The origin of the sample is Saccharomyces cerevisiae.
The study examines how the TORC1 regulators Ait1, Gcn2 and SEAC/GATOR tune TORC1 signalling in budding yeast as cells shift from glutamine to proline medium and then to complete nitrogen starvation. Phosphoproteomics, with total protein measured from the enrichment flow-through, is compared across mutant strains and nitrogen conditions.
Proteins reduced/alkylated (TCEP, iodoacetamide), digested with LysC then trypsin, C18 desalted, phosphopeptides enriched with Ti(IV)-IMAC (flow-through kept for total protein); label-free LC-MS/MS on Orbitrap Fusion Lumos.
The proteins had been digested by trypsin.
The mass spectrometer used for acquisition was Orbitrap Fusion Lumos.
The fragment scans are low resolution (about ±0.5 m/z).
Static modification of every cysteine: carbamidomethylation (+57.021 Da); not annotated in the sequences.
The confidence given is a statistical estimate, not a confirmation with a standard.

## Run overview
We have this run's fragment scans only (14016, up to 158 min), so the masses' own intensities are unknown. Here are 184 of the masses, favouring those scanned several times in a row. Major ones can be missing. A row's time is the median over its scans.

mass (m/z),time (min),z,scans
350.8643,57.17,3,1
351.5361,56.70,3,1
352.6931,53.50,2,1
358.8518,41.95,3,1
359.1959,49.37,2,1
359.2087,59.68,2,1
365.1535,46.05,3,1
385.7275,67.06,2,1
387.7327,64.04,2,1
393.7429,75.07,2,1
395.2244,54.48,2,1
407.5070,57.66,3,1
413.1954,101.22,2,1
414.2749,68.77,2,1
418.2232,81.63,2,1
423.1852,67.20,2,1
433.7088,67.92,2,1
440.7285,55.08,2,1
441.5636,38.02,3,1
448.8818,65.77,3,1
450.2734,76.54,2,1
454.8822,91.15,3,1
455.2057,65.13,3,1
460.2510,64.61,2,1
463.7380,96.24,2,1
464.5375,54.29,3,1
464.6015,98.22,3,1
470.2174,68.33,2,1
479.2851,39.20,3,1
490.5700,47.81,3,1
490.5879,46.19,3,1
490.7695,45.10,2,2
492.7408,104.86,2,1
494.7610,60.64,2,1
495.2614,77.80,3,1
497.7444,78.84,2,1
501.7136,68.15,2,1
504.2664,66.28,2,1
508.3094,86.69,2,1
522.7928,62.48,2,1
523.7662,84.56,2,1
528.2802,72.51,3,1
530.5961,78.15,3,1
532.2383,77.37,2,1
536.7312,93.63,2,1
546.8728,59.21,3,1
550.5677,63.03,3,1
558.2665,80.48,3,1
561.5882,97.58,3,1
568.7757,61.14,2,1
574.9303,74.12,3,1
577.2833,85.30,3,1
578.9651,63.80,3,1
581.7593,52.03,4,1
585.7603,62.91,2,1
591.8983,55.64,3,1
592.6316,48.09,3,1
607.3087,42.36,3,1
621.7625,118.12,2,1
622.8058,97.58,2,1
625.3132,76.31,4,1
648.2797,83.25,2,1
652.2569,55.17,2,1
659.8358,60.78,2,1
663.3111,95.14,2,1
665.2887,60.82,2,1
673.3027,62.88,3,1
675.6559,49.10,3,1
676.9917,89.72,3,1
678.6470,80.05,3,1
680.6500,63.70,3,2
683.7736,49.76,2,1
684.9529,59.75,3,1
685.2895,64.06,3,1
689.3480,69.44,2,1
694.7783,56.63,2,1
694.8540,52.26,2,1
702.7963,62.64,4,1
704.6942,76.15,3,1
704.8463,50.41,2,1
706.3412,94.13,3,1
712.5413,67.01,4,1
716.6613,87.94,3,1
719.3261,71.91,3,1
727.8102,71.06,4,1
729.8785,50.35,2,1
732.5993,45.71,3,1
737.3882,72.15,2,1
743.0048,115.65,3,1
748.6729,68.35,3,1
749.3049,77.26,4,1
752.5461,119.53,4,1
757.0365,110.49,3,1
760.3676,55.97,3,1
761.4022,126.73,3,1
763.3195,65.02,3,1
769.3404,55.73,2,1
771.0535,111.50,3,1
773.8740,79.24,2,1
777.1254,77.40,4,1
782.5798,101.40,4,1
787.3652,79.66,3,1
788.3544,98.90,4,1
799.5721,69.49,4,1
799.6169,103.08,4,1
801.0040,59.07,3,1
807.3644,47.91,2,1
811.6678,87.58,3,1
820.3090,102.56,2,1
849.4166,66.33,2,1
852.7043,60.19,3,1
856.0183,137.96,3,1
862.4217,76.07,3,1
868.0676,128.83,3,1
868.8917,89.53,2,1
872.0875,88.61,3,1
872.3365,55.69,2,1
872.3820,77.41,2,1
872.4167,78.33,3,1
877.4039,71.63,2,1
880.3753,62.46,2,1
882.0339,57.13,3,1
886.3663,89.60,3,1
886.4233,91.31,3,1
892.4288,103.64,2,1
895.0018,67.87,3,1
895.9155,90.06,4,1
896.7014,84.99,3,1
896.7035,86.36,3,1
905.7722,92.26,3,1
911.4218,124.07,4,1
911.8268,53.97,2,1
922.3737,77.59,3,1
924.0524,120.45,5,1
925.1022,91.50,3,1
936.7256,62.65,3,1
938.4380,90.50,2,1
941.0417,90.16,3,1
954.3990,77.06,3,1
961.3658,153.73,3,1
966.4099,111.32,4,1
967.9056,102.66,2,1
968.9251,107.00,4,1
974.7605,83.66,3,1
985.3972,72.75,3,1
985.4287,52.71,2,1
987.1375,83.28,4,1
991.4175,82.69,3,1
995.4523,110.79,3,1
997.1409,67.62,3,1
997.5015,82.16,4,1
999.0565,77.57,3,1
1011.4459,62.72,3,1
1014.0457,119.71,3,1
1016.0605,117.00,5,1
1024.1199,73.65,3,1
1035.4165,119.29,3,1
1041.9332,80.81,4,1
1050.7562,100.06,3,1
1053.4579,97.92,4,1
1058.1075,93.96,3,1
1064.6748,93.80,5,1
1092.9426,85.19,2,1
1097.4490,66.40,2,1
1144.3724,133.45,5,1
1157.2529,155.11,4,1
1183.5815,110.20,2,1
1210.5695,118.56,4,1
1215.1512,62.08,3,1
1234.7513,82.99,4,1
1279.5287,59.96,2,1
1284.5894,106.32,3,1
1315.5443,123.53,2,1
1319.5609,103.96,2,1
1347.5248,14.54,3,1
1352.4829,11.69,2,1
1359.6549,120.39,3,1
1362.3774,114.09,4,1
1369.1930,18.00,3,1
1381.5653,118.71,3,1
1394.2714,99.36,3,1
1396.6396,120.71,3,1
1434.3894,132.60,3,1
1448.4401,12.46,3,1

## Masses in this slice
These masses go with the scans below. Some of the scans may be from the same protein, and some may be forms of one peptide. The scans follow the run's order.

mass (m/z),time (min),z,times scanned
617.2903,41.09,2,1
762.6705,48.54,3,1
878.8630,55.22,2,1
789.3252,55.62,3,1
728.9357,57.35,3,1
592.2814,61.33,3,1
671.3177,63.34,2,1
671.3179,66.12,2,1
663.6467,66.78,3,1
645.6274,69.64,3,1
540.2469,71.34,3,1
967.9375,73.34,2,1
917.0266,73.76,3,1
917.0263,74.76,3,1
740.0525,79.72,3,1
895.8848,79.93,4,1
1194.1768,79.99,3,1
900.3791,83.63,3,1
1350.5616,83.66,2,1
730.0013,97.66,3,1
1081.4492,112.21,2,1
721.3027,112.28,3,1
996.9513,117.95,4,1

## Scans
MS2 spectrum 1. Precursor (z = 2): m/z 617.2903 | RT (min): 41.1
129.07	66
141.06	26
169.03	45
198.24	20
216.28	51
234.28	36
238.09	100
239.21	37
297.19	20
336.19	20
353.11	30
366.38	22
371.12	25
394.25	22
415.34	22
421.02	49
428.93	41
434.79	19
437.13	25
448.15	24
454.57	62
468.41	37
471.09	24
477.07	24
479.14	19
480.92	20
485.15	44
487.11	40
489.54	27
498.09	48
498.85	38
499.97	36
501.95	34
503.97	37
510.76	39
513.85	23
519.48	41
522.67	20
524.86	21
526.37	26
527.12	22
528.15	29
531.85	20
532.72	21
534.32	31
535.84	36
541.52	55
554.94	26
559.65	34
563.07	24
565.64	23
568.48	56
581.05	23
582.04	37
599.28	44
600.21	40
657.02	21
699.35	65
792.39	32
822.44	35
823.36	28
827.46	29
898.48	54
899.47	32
Identified fragments: 234.28 = y2, 371.12 = y3, 699.35 = y6, 827.46 = y7, 898.48 = y8, 336.19 = b3, 129.07 = y1-H2O, 353.11 = y3-H2O, 141.06 = b2-H3PO4, 238.09 = b3-H3PO4, 437.13 = b5-H3PO4, 568.48 = p-H3PO4 2+, 899.47 = y8 13C
Best candidate: S(+79.97)APAQVTQHSK (very strong, 99%)

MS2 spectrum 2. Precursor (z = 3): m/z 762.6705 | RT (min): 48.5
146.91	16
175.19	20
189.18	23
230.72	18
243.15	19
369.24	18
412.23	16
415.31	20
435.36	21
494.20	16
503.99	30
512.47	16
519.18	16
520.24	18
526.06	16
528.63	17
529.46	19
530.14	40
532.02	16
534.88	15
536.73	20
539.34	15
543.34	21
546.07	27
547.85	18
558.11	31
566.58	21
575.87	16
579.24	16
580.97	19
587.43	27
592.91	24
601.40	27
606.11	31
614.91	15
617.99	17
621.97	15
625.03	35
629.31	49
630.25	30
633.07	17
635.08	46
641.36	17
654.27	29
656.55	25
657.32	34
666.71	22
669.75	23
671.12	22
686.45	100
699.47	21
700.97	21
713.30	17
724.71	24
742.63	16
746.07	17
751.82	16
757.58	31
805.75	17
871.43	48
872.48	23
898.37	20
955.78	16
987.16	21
Identified fragments: 175.19 = y1, 686.45 = y6, 757.58 = y7, 871.43 = y8, 587.43 = y12 2+, 415.31 = b8-H3PO4 2+, 536.73 = b11-H3PO4 2+, 699.47 = b14-H2O 2+, 751.82 = b16-H3PO4 2+, 629.31 = y5 or b12 2+, 872.48 = y8 13C
Best candidate: S(+79.97)EEGSRNSSVGSSANAGPTQQR (moderate, 80%); or SEEGS(+79.97)RNSSVGSSANAGPTQQR (very weak, 5%); or anything else (very weak, 15%)
Same sequence; the site is what is uncertain.

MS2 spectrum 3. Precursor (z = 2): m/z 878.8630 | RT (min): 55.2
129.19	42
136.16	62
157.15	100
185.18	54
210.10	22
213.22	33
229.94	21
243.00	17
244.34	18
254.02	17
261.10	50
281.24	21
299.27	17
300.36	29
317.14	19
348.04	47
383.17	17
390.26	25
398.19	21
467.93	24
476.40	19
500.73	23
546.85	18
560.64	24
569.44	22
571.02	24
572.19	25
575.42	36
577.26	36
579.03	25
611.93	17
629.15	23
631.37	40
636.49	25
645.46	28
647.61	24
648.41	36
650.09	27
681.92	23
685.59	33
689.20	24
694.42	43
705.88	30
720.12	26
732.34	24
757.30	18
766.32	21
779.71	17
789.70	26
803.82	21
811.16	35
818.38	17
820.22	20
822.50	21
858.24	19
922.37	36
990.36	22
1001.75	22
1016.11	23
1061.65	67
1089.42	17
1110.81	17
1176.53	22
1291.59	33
Identified fragments: 261.10 = y2, 348.04 = y3, 577.26 = y5, 820.22 = y7, 185.18 = b2, 129.19 = y1-H2O, 243.00 = y2-H2O, 689.20 = y6-NH3, 990.36 = y9-H2O, 1176.53 = y11-NH3, 254.02 = b3-H3PO4, 732.34 = b7-NH3, 818.38 = b8-H2O, 157.15 = a2, 650.09 = a6
Best candidate: AIS(+79.97)PDNASTNENDSNK (moderate, 75%); or AISPDNAS(+79.97)TNENDSNK (very weak, 10%); or anything else (very weak, 15%)
Same sequence; the site is what is uncertain.

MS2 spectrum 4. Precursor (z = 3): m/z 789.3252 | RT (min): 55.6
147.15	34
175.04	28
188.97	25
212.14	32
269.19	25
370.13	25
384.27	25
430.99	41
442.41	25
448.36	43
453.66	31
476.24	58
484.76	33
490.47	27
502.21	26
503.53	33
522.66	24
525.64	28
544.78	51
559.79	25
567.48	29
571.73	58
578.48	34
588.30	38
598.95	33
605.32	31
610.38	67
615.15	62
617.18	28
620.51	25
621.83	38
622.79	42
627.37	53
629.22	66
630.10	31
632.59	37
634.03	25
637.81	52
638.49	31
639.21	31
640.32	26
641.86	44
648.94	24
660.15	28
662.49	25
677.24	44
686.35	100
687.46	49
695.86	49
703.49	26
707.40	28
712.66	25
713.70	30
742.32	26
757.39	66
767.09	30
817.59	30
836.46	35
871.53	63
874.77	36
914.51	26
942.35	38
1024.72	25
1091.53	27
Identified fragments: 175.04 = y1, 430.99 = y3, 629.22 = y5, 686.35 = y6, 757.39 = y7, 871.53 = y8, 598.95 = y11 2+, 627.37 = y12 2+, 677.24 = y13 2+, 712.66 = b13 2+, 742.32 = b7-H3PO4, 620.51 = b12-H3PO4 2+, 660.15 = b12-H2O 2+, 942.35 = y9 or y18 2+, 630.10 = y5 13C, 687.46 = y6 13C
Best candidate: S(+79.97)EEGSRNSSVGS(+79.97)SANAGPTQQR (very weak, 25%); or S(+79.97)EEGSRNSSVGSS(+79.97)ANAGPTQQR (very weak, 20%); or S(+79.97)EEGSRNS(+79.97)SVGSSANAGPTQQR (very weak, 20%); or S(+79.97)EEGSRNSS(+79.97)VGSSANAGPTQQR (very weak, 15%); or anything else (very weak, 20%)
Same sequence; the site is what is uncertain.

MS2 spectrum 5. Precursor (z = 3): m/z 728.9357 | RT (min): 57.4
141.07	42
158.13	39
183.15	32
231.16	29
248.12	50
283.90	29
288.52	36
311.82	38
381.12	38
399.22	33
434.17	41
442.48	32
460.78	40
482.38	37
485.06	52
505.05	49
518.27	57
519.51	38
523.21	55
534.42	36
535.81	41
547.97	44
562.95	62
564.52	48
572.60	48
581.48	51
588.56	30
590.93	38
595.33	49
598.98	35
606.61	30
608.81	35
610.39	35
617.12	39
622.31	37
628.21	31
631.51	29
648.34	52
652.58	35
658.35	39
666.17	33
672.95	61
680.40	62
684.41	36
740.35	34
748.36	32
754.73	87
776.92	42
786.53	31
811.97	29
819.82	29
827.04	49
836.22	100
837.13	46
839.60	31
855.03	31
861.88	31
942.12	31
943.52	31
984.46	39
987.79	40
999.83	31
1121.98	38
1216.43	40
Identified fragments: 248.12 = y2, 434.17 = y4, 523.21 = y10 2+, 1216.43 = y12, 608.81 = y12 2+, 754.73 = b14 2+, 811.97 = b15 2+, 231.16 = y2-NH3
Best candidate: LGS(+79.97)EEDEEGDGHDGDEGETK (strong, 90%)

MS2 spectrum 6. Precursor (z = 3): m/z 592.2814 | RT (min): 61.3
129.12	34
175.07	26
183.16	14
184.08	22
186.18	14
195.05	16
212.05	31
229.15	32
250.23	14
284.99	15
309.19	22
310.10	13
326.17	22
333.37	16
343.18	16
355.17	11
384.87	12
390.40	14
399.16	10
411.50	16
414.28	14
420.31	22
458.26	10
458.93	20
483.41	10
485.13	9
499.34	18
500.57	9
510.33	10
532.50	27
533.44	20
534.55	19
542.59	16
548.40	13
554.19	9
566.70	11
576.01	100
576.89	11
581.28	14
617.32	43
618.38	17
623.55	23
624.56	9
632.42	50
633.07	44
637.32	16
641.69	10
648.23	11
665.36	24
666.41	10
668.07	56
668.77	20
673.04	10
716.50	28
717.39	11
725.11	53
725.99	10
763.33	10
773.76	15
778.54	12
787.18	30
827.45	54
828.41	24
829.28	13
Identified fragments: 175.07 = y1, 499.34 = y4, 763.33 = y6, 581.28 = y9 2+, 229.15 = b2, 343.18 = b3, 414.28 = b4, 665.36 = y6-H3PO4, 576.01 = y10-H3PO4 2+, 632.42 = y11-H3PO4 2+, 668.07 = y12-H3PO4 2+, 725.11 = y13-H3PO4 2+, 212.05 = b2-NH3
Best candidate: NNNALSFHNPS(+79.97)PARR (very strong, 99%)

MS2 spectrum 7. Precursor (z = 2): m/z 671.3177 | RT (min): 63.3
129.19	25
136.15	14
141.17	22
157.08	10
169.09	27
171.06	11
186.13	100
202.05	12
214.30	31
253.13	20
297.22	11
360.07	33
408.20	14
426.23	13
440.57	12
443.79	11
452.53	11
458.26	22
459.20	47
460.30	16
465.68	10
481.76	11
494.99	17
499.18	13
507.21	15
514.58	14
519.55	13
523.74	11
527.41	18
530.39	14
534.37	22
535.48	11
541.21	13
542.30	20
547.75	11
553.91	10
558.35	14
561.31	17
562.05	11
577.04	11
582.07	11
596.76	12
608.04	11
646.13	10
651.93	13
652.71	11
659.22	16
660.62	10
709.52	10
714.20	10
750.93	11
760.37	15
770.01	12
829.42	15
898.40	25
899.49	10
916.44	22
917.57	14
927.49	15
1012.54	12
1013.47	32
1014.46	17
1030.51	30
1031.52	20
Identified fragments: 360.07 = y3, 459.20 = y4, 558.35 = y5, 659.22 = y6, 760.37 = y7, 927.49 = y8, 214.30 = b2, 582.07 = b5, 157.08 = y1-H2O, 541.21 = y5-NH3, 829.42 = y8-H3PO4, 916.44 = y9-H3PO4, 1030.51 = y10-H3PO4, 186.13 = a2, 460.30 = y4 13C, 917.57 = y9-H3PO4 13C, 1031.52 = y10-H3PO4 13C
Best candidate: NVNSS(+79.97)TTVVNAR (strong, 85%); or NVNS(+79.97)STTVVNAR (very weak, 5%); or NVNSST(+79.97)TVVNAR (very weak, 5%)
Same sequence; the site is what is uncertain.

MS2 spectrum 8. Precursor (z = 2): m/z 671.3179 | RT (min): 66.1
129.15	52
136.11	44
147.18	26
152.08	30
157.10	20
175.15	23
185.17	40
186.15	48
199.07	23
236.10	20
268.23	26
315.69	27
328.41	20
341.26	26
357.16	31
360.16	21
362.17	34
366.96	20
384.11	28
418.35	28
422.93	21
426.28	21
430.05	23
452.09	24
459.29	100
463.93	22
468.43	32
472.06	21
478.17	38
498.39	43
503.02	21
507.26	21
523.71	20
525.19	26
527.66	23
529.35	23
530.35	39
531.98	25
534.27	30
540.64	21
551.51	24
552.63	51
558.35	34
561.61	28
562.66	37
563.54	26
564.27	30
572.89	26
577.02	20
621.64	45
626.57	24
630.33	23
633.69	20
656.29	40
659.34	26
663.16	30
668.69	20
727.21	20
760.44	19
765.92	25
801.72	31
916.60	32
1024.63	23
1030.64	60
Same precursor as scan 7, but 3 min later. A modification may sit on another residue here, which would move the fragments between the two sites. Shared peaks include that scan's y3, y4, y5, y6 and y7.
Identified fragments: 175.15 = y1, 360.16 = y3, 459.29 = y4, 558.35 = y5, 659.34 = y6, 760.44 = y7, 328.41 = b3, 157.10 = y1-H2O, 916.60 = y9-H3PO4, 1030.64 = y10-H3PO4, 478.17 = b4-NH3, 564.27 = b5-H2O, 186.15 = a2, 663.16 = p-NH3 2+
Best candidate: NVNS(+79.97)STTVVNAR (moderate, 75%); or NVNSS(+79.97)TTVVNAR (very weak, 20%)
Same sequence; the site is what is uncertain.

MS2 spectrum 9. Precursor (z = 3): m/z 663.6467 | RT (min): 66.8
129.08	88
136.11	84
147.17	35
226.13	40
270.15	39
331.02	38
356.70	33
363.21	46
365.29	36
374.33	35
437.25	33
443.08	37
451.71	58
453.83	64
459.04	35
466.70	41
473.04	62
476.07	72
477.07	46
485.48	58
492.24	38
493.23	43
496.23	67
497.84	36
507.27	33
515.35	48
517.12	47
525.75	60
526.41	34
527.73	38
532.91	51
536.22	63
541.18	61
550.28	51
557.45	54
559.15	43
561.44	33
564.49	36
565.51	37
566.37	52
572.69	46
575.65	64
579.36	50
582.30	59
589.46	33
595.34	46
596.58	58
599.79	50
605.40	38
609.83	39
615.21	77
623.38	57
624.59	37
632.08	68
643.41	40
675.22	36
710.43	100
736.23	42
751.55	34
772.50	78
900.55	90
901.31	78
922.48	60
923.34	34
Identified fragments: 363.21 = y3, 623.38 = y5, 710.43 = y6, 922.48 = y8, 643.41 = b6, 900.55 = b8, 923.34 = y8 13C
Best candidate: VSRGENEKS(+79.97)PDSFITSR (very strong, 99%)

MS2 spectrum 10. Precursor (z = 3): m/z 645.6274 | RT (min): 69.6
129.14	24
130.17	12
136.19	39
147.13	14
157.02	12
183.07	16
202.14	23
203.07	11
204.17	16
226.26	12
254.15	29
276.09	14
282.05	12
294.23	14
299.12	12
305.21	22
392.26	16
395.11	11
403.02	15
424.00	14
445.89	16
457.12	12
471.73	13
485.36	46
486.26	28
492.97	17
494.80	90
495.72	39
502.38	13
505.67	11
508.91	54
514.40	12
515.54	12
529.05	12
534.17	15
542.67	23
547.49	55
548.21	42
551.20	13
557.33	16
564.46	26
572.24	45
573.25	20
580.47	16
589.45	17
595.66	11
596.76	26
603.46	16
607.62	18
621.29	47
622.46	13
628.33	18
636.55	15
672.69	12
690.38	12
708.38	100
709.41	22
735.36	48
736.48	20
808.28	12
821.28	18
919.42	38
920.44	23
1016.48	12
Identified fragments: 147.13 = y1, 204.17 = y2, 305.21 = y3, 392.26 = y4, 564.46 = y6, 621.29 = y7, 708.38 = y8, 821.28 = y9, 485.36 = b4, 572.24 = b5, 735.36 = b6, 690.38 = y8-H2O, 919.42 = b8-H3PO4, 1016.48 = b9-H3PO4, 508.91 = b9-H3PO4 2+, 136.19 = immonium Y, 573.25 = b5 13C, 622.46 = y7 13C, 709.41 = y8 13C, 736.48 = b6 13C, 920.44 = b8-H3PO4 13C
Best candidate: RVNDSYDS(+79.97)PLSGTASTGK (very strong, 98%)

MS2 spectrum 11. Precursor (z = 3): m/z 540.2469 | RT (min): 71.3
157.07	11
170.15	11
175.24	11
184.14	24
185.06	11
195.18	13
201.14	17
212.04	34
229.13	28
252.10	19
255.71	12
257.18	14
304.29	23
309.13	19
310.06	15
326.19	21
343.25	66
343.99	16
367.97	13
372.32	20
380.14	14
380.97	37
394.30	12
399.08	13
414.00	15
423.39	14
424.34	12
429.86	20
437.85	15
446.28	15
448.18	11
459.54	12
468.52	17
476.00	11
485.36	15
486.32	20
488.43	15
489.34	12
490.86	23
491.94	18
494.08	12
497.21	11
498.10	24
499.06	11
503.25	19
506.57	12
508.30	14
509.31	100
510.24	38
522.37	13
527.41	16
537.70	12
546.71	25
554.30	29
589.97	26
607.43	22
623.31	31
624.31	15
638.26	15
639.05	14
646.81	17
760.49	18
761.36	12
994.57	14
Compared with scan 6, this peptide measures about 156.10 Da lighter. The peaks in common include that scan's b2 and y1. Shifted by that mass, divided by the ion's charge: scan 6's y4 to 343.25 (y3 here), y6 to 607.43 (y5 here), y9 2+ to 503.25 (y8 2+ here).
Identified fragments: 175.24 = y1, 343.25 = y3, 510.24 = y4, 607.43 = y5, 304.29 = y5 2+, 429.86 = y7 2+, 503.25 = y8 2+, 229.13 = b2, 623.31 = y6-H3PO4, 554.30 = y10-H3PO4 2+, 212.04 = b2-NH3, 372.32 = b7-H2O 2+, 201.14 = a2, 326.19 = b3-NH3 or y3-NH3, 380.97 = y7-H3PO4 2+ or b7 2+, 509.31 = y5-H3PO4 or b5-H2O, 589.97 = b11-H3PO4 2+ or y11-H3PO4 2+, 994.57 = y9-H3PO4 or b9-H2O, 624.31 = y6-H3PO4 13C
Best candidate: NNNALSFHNPS(+79.97)PAR (very strong, 99%)

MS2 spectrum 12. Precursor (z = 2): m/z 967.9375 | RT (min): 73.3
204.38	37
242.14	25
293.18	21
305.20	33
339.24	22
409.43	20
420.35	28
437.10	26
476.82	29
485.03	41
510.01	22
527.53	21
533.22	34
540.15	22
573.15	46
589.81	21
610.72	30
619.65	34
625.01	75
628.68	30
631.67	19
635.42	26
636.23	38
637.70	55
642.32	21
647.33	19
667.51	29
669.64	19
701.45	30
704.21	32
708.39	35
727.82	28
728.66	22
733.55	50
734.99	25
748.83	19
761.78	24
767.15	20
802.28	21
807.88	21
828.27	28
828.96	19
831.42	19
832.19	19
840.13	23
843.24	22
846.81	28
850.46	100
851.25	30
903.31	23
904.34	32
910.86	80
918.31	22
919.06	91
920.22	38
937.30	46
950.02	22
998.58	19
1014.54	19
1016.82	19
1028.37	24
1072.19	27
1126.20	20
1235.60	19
Identified fragments: 204.38 = y2, 305.20 = y3, 701.45 = y7, 998.58 = y10, 850.46 = b7, 937.30 = b8, 767.15 = b15-H3PO4 2+, 919.06 = p-H3PO4 2+
Best candidate: RVNDSYDSPLSGTAS(+79.97)TGK (very weak, 35%); or RVNDSYDS(+79.97)PLSGTASTGK (very weak, 25%); or RVNDSYDSPLS(+79.97)GTASTGK (very weak, 10%); or RVNDSYDSPLSGT(+79.97)ASTGK (very weak, 10%); or anything else (very weak, 20%)
Same sequence; the site is what is uncertain.

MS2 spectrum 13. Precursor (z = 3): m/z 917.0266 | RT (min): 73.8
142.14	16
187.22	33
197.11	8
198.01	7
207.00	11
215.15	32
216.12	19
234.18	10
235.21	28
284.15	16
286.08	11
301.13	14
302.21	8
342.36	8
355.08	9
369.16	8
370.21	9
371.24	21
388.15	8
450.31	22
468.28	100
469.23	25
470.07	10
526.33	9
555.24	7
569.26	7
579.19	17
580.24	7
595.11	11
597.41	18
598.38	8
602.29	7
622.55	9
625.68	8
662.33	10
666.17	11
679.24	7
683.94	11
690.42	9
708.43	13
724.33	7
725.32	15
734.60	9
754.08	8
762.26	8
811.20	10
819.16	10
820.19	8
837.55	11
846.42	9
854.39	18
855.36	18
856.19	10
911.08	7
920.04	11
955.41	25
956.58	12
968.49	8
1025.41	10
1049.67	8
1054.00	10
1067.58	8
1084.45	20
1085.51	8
Identified fragments: 234.18 = y2, 371.24 = y3, 468.28 = y4, 597.41 = y5, 725.32 = y6, 854.39 = y7, 955.41 = y8, 1084.45 = y9, 679.24 = y17 3+, 215.15 = b2, 602.29 = b6, 1025.41 = y18-H3PO4 2+, 197.11 = b2-H2O, 284.15 = b3-H2O, 662.33 = b13-H3PO4 2+, 187.22 = a2, 911.08 = p-H2O 3+, 598.38 = y5 13C, 956.58 = y8 13C, 1085.51 = y9 13C
Best candidate: ITSQGDLEADGS(+79.97)S(+79.97)DEETEQEPHSK (strong, 90%)

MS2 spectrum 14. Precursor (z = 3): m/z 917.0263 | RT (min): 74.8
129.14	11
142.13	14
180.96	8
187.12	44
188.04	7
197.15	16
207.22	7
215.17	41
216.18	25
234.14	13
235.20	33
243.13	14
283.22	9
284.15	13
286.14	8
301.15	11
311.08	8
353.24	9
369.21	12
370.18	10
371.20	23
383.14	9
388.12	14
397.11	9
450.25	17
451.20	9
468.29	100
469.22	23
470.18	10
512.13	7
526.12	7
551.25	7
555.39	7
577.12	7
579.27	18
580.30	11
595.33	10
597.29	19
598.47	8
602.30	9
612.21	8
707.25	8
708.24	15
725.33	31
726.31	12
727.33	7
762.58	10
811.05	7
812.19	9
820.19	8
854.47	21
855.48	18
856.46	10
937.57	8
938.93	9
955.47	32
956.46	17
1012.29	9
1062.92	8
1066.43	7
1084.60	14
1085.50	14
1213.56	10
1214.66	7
Same precursor as scan 13. Shared peaks include scan 13's y2, y3, y4, y5, y6, y7, y8 and y9.
Identified fragments: 234.14 = y2, 371.20 = y3, 468.29 = y4, 597.29 = y5, 725.33 = y6, 854.47 = y7, 955.47 = y8, 1084.60 = y9, 1213.56 = y10, 215.17 = b2, 602.30 = b6, 129.14 = y1-H2O, 353.24 = y3-H2O, 450.25 = y4-H2O, 197.15 = b2-H2O, 284.15 = b3-H2O, 187.12 = a2, 598.47 = y5 13C, 726.31 = y6 13C, 956.46 = y8 13C, 1214.66 = y10 13C
Best candidate: ITSQGDLEADGS(+79.97)S(+79.97)DEETEQEPHSK (moderate, 80%); or ITS(+79.97)QGDLEADGS(+79.97)SDEETEQEPHSK (very weak, 10%); or ITS(+79.97)QGDLEADGSS(+79.97)DEETEQEPHSK (very weak, 5%)
Same sequence; the site is what is uncertain.

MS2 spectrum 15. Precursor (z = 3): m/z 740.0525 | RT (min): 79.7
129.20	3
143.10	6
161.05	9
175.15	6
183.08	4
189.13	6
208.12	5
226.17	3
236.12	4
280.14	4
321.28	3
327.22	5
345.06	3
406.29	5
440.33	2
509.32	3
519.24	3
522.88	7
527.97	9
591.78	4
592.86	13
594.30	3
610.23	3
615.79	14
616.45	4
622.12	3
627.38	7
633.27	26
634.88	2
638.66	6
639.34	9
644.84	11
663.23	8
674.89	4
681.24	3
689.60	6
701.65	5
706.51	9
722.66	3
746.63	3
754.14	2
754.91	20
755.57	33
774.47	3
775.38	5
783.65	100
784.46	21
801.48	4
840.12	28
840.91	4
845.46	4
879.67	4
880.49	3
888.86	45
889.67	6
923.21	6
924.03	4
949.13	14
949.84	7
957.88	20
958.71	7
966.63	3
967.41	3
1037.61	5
Identified fragments: 175.15 = y1, 527.97 = y9 2+, 627.38 = y11 2+, 663.23 = y12 2+, 754.91 = y14 2+, 783.65 = y15 2+, 840.12 = y16 2+, 888.86 = y17 2+, 592.86 = y17 3+, 189.13 = b2, 957.88 = b19 2+, 639.34 = b19 3+, 1037.61 = y9-NH3, 923.21 = y18-H3PO4 2+, 615.79 = y18-H3PO4 3+, 966.63 = y19-H3PO4 2+, 644.84 = y19-H3PO4 3+, 345.06 = b4-H3PO4, 949.13 = b19-H2O 2+, 161.05 = a2, 706.51 = y13 2+ or y20 3+
Best candidate: TSSS(+79.97)PLGPSAAKPRPSLLSER (strong, 85%); or TSS(+79.97)SPLGPSAAKPRPSLLSER (very weak, 10%)
Same sequence; the site is what is uncertain.

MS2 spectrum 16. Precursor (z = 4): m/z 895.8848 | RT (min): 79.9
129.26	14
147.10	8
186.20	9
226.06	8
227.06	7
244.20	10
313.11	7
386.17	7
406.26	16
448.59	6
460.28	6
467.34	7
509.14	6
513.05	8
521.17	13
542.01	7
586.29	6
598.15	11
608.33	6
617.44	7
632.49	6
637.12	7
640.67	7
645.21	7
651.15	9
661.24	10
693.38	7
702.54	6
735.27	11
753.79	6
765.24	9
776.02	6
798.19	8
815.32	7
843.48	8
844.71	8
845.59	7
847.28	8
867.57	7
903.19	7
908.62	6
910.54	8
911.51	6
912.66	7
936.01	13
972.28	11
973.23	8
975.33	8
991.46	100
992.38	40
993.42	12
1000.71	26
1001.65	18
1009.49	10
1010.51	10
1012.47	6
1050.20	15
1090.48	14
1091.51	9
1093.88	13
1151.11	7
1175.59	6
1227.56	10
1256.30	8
Identified fragments: 147.10 = y1, 406.26 = y4, 521.17 = y5, 765.24 = y7, 991.46 = y9, 1090.48 = y10, 1227.56 = y11, 735.27 = y13 2+, 843.48 = y15 2+, 1000.71 = y18 2+, 1050.20 = y19 2+, 1093.88 = y20 2+, 1256.30 = y24 2+, 661.24 = b7, 244.20 = y2-H2O, 972.28 = y17 2+ or b10-H3PO4, 992.38 = y9 13C, 1091.51 = y10 13C
Best candidate: GSSDSNIKNS(+79.97)PGGNSVGQESELEHVPEEDDSGDK (strong, 90%)

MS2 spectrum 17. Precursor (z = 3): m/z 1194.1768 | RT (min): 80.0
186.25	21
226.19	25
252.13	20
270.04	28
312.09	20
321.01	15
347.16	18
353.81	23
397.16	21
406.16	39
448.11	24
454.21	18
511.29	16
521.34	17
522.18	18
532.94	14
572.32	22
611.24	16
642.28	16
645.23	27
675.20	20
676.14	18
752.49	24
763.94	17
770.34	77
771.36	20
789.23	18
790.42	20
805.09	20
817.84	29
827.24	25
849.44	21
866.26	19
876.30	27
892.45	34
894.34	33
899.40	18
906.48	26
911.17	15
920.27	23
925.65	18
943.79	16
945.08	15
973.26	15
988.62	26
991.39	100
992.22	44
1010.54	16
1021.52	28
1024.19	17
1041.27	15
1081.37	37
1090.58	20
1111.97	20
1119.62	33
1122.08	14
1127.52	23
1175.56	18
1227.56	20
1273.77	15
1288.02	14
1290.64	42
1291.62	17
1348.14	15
The same neutral mass as scan 16, at another charge and at about the same time. Recurring here: that scan's y4, y5, y9, y10 and y11.
Identified fragments: 406.16 = y4, 521.34 = y5, 894.34 = y8, 991.39 = y9, 1090.58 = y10, 1227.56 = y11, 347.16 = b4, 789.23 = b8, 876.30 = y8-H2O, 1290.64 = y25-H3PO4 2+, 899.40 = b19-H3PO4 2+, 992.22 = y9 13C
Best candidate: GSSDSNIKNS(+79.97)PGGNSVGQESELEHVPEEDDSGDK (weak, 55%); or GSSDS(+79.97)NIKNSPGGNSVGQESELEHVPEEDDSGDK (very weak, 10%); or GSSDSNIKNSPGGNS(+79.97)VGQESELEHVPEEDDSGDK (very weak, 10%); or GSSDSNIKNSPGGNSVGQES(+79.97)ELEHVPEEDDSGDK (very weak, 5%); or anything else (very weak, 20%)
Same sequence; the site is what is uncertain.

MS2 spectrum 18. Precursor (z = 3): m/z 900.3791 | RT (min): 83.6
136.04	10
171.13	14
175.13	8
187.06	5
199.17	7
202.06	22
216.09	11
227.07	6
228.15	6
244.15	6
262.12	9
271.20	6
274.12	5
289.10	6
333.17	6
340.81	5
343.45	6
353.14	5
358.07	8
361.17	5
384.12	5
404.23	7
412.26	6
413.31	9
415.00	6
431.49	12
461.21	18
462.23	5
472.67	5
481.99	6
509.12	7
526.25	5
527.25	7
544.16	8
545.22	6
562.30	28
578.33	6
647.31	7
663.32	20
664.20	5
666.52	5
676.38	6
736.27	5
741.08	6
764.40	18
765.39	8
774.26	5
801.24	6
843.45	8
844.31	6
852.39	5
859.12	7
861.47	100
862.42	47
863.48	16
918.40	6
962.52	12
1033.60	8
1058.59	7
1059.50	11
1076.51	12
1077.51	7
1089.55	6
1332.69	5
Identified fragments: 175.13 = y1, 262.12 = y2, 333.17 = y3, 404.23 = y4, 461.21 = y5, 562.30 = y6, 663.32 = y7, 764.40 = y8, 861.47 = y9, 431.49 = y9 2+, 962.52 = y10, 1076.51 = y11, 202.06 = b2, 289.10 = b3, 527.25 = b5, 244.15 = y2-H2O, 843.45 = y9-H2O, 1058.59 = y11-H2O, 1059.50 = y11-NH3, 358.07 = b4-H3PO4, 509.12 = b5-H2O, 544.16 = b6-H3PO4, 1089.55 = b11-H3PO4, 136.04 = immonium Y, 462.23 = y5 13C, 664.20 = y7 13C, 765.39 = y8 13C, 862.42 = y9 13C, 1077.51 = y11 13C
Best candidate: SNSS(+79.97)ADISDTEYSGENTPTTTGAASR (weak, 50%); or SNS(+79.97)SADISDTEYSGENTPTTTGAASR (very weak, 35%); or SNSSADIS(+79.97)DTEYSGENTPTTTGAASR (very weak, 5%)
Same sequence; the site is what is uncertain.

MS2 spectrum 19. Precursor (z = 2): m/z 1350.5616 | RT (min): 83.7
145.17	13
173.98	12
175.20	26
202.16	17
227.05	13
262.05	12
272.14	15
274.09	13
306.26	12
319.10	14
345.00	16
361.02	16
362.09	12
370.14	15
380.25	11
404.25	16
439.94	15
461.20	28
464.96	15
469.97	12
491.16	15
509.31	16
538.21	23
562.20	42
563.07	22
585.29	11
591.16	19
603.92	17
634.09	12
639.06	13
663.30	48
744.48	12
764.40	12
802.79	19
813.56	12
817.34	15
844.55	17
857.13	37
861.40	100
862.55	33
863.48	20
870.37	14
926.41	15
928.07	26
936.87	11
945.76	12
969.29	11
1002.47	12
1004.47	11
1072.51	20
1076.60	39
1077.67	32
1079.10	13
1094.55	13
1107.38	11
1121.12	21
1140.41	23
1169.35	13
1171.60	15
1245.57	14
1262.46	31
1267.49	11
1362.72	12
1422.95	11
Identified fragments: 175.20 = y1, 262.05 = y2, 404.25 = y4, 461.20 = y5, 663.30 = y7, 764.40 = y8, 861.40 = y9, 1076.60 = y11, 1262.46 = y13, 969.29 = y18 2+, 202.16 = b2, 1107.38 = b11, 1245.57 = y13-NH3, 272.14 = b3-NH3, 173.98 = a2, 562.20 = b6 or y6, 862.55 = y9 13C, 1077.67 = y11 13C
Best candidate: SNSSADISDTEYS(+79.97)GENTPTTTGAASR isolated at M+1 (weak, 60%); or SNS(+79.97)SADISDTEYSGENTPTTTGAASR isolated at M+1 (very weak, 10%); or SNSS(+79.97)ADISDTEYSGENTPTTTGAASR isolated at M+1 (very weak, 10%); or anything else (very weak, 20%)
Same sequence; the site is what is uncertain.

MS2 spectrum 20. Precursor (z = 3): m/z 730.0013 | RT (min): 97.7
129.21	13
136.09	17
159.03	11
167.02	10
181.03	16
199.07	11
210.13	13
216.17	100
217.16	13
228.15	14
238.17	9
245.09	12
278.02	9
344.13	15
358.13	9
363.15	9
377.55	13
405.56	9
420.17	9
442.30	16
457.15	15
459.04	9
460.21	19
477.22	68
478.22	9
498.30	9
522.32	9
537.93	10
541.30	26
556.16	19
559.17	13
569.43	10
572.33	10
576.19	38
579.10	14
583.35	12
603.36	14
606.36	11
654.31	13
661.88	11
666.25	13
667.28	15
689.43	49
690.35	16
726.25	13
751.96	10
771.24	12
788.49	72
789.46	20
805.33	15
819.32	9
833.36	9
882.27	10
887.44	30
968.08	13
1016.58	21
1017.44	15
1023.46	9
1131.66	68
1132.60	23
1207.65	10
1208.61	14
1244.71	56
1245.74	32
Identified fragments: 245.09 = y4 2+, 603.36 = y5, 805.33 = y7, 1023.46 = y9, 556.16 = y10 2+, 1207.65 = y11, 216.17 = b2, 477.22 = b4, 882.27 = b7, 583.35 = b10 2+, 358.13 = y3-NH3, 199.07 = b2-NH3, 460.21 = b4-NH3, 136.09 = immonium Y, 478.22 = b4 13C
Best candidate: NTNFYNQVPSAFSDNNNNK (very strong, 98%)

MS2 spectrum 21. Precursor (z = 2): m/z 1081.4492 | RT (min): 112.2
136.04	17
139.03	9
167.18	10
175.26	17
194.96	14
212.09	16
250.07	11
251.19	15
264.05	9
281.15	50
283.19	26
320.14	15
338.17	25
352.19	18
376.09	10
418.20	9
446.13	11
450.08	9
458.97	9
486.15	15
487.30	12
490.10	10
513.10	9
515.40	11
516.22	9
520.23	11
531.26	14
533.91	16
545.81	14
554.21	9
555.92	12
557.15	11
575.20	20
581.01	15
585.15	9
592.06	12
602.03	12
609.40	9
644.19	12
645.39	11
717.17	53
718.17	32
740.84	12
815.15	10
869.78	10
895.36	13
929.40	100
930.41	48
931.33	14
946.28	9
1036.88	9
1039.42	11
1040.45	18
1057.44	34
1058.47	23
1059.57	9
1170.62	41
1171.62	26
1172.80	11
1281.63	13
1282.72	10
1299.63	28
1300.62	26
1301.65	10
Identified fragments: 175.26 = y1, 338.17 = y2, 554.21 = y4, 717.17 = y5, 929.40 = y7, 1057.44 = y8, 1170.62 = y9, 1299.63 = y10, 251.19 = b2, 418.20 = b3, 1039.42 = y8-H2O, 1040.45 = y8-NH3, 1281.63 = y10-H2O, 320.14 = b3-H3PO4, 531.26 = b5-H3PO4, 136.04 = immonium Y, 718.17 = y5 13C, 930.41 = y7 13C, 1058.47 = y8 13C, 1171.62 = y9 13C, 1282.72 = y10-H2O 13C, 1300.62 = y10 13C
Best candidate: SYS(+79.97)PNAYEIQPDYSEYR (strong, 95%)

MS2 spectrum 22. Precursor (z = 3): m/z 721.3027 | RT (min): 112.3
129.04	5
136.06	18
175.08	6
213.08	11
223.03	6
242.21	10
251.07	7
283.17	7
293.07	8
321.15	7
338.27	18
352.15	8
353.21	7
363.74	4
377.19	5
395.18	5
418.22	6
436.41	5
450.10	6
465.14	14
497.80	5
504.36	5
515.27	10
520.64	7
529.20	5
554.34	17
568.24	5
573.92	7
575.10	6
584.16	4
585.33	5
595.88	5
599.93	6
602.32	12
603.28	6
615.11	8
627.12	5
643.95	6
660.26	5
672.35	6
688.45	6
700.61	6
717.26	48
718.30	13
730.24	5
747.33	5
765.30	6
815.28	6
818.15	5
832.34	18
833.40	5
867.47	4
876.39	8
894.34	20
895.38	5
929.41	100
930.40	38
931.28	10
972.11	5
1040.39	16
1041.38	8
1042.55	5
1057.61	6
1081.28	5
Same neutral mass as scan 21, at another charge and at about the same time. Recurring here: scan 21's b2, b3, y1, y2, y4, y5, y7 and y8.
Identified fragments: 175.08 = y1, 338.27 = y2, 554.34 = y4, 717.26 = y5, 832.34 = y6, 929.41 = y7, 465.14 = y7 2+, 1057.61 = y8, 529.20 = y8 2+, 251.07 = b2, 418.22 = b3, 515.27 = b4, 321.15 = y2-NH3, 1040.39 = y8-NH3, 602.32 = b6-H3PO4, 765.30 = b7-H3PO4, 894.34 = b8-H3PO4, 504.36 = b9-H3PO4 2+, 136.06 = immonium Y, 603.28 = b6-H3PO4 13C, 718.30 = y5 13C, 833.40 = y6 13C, 895.38 = b8-H3PO4 13C, 930.40 = y7 13C, 1041.38 = y8-NH3 13C
Best candidate: SYS(+79.97)PNAYEIQPDYSEYR (strong, 90%); or S(+79.97)YSPNAYEIQPDYSEYR (very weak, 5%)
Same sequence; the site is what is uncertain.

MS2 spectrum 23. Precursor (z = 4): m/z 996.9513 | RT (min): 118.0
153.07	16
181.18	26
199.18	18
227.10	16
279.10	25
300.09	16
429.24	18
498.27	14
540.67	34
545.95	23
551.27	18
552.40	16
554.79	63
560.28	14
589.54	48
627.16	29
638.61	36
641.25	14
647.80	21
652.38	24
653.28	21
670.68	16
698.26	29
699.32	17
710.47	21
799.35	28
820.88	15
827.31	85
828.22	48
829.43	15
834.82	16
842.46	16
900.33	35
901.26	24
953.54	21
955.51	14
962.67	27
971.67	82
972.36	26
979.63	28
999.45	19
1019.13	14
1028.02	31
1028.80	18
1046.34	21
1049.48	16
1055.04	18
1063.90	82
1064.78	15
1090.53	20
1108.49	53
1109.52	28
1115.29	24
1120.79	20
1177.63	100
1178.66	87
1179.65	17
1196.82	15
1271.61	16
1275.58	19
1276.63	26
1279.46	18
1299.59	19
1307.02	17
Identified fragments: 551.27 = y4, 652.38 = y5, 799.35 = y6, 900.33 = y7, 1275.58 = y10, 498.27 = b4, 627.16 = b5, 698.26 = b6, 827.31 = b7, 641.25 = b11 2+, 834.82 = b14 2+, 971.67 = b17 2+, 1028.02 = b18 2+, 1063.90 = b19 2+, 540.67 = y9-H3PO4 2+, 1177.63 = y10-H3PO4, 1276.63 = y11-H3PO4, 1019.13 = b18-H2O 2+, 589.54 = y10-H3PO4 2+ or y9 2+, 699.32 = b6 13C, 828.22 = b7 13C, 901.26 = y7 13C
Best candidate: SSWHEAEPNKDEEEGTDLAIEDGAVPT(+79.97)PTFTTFQR (strong, 85%); or SSWHEAEPNKDEEEGTDLAIEDGAVPTPT(+79.97)FTTFQR (very weak, 10%)
Same sequence; the site is what is uncertain.

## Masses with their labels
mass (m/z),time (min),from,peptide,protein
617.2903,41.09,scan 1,S(+79.97)APAQVTQHSK,DIG1
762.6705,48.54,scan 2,S(+79.97)EEGSRNSSVGSSANAGPTQQR (site uncertain),DIG1
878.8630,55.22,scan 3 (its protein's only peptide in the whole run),AIS(+79.97)PDNASTNENDSNK (site uncertain),UBR2 (rests on one peptide)
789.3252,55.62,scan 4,S(+79.97)EEGSRNSSVGS(+79.97)SANAGPTQQR (only a guess),"DIG1, if the peptide is right"
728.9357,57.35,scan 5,LGS(+79.97)EEDEEGDGHDGDEGETK,RFM1
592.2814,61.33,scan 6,NNNALSFHNPS(+79.97)PARR,YTA7
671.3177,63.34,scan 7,NVNSS(+79.97)TTVVNAR (site uncertain),RAS2
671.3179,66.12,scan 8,NVNS(+79.97)STTVVNAR (site uncertain),RAS2
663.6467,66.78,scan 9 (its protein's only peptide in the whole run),VSRGENEKS(+79.97)PDSFITSR,KAR9 (rests on one peptide)
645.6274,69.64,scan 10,RVNDSYDS(+79.97)PLSGTASTGK,DIG1
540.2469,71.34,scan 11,NNNALSFHNPS(+79.97)PAR,YTA7
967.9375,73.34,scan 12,RVNDSYDSPLSGTAS(+79.97)TGK (site uncertain),DIG1
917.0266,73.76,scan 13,ITSQGDLEADGS(+79.97)S(+79.97)DEETEQEPHSK,VTC2
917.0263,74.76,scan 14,ITSQGDLEADGS(+79.97)S(+79.97)DEETEQEPHSK (site uncertain),VTC2
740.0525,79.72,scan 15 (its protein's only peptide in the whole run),TSSS(+79.97)PLGPSAAKPRPSLLSER (site uncertain),WHI4 (rests on one peptide)
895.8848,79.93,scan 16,GSSDSNIKNS(+79.97)PGGNSVGQESELEHVPEEDDSGDK,DIG1
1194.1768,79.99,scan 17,GSSDSNIKNS(+79.97)PGGNSVGQESELEHVPEEDDSGDK (site uncertain),DIG1
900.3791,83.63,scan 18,SNSS(+79.97)ADISDTEYSGENTPTTTGAASR (site uncertain),RFM1
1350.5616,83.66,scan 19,SNSSADISDTEYS(+79.97)GENTPTTTGAASR isolated at M+1 (uncertain),"RFM1, if the peptide is right"
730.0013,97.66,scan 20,NTNFYNQVPSAFSDNNNNK,YTA7
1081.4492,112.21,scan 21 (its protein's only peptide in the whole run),SYS(+79.97)PNAYEIQPDYSEYR,YPI1 (rests on one peptide)
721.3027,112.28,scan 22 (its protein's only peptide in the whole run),SYS(+79.97)PNAYEIQPDYSEYR (site uncertain),YPI1 (rests on one peptide)
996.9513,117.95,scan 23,SSWHEAEPNKDEEEGTDLAIEDGAVPT(+79.97)PTFTTFQR (site uncertain),DIG1

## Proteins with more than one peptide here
- Scans 1, 2, 10, 12, 16, 17 and 23: 5 peptides of Down-regulator of invasive growth 1 (DIG1, Q03063). These scans cover residues 36-69, 142-152, 265-282, 286-307 and 353-387 of its 452 residues. Scan 4 may belong here too.
- Scans 5 and 18: 2 peptides of Repression factor of MSEs protein 1 (RFM1, Q12192). These scans cover residues 103-128 and 213-232 of its 310 residues. Scan 19 may belong here too.
- Scans 6, 11 and 20: 3 peptides of ATPase histone chaperone YTA7 (YTA7, P40340). These scans cover residues 294-308 and 344-362 of its 1379 residues.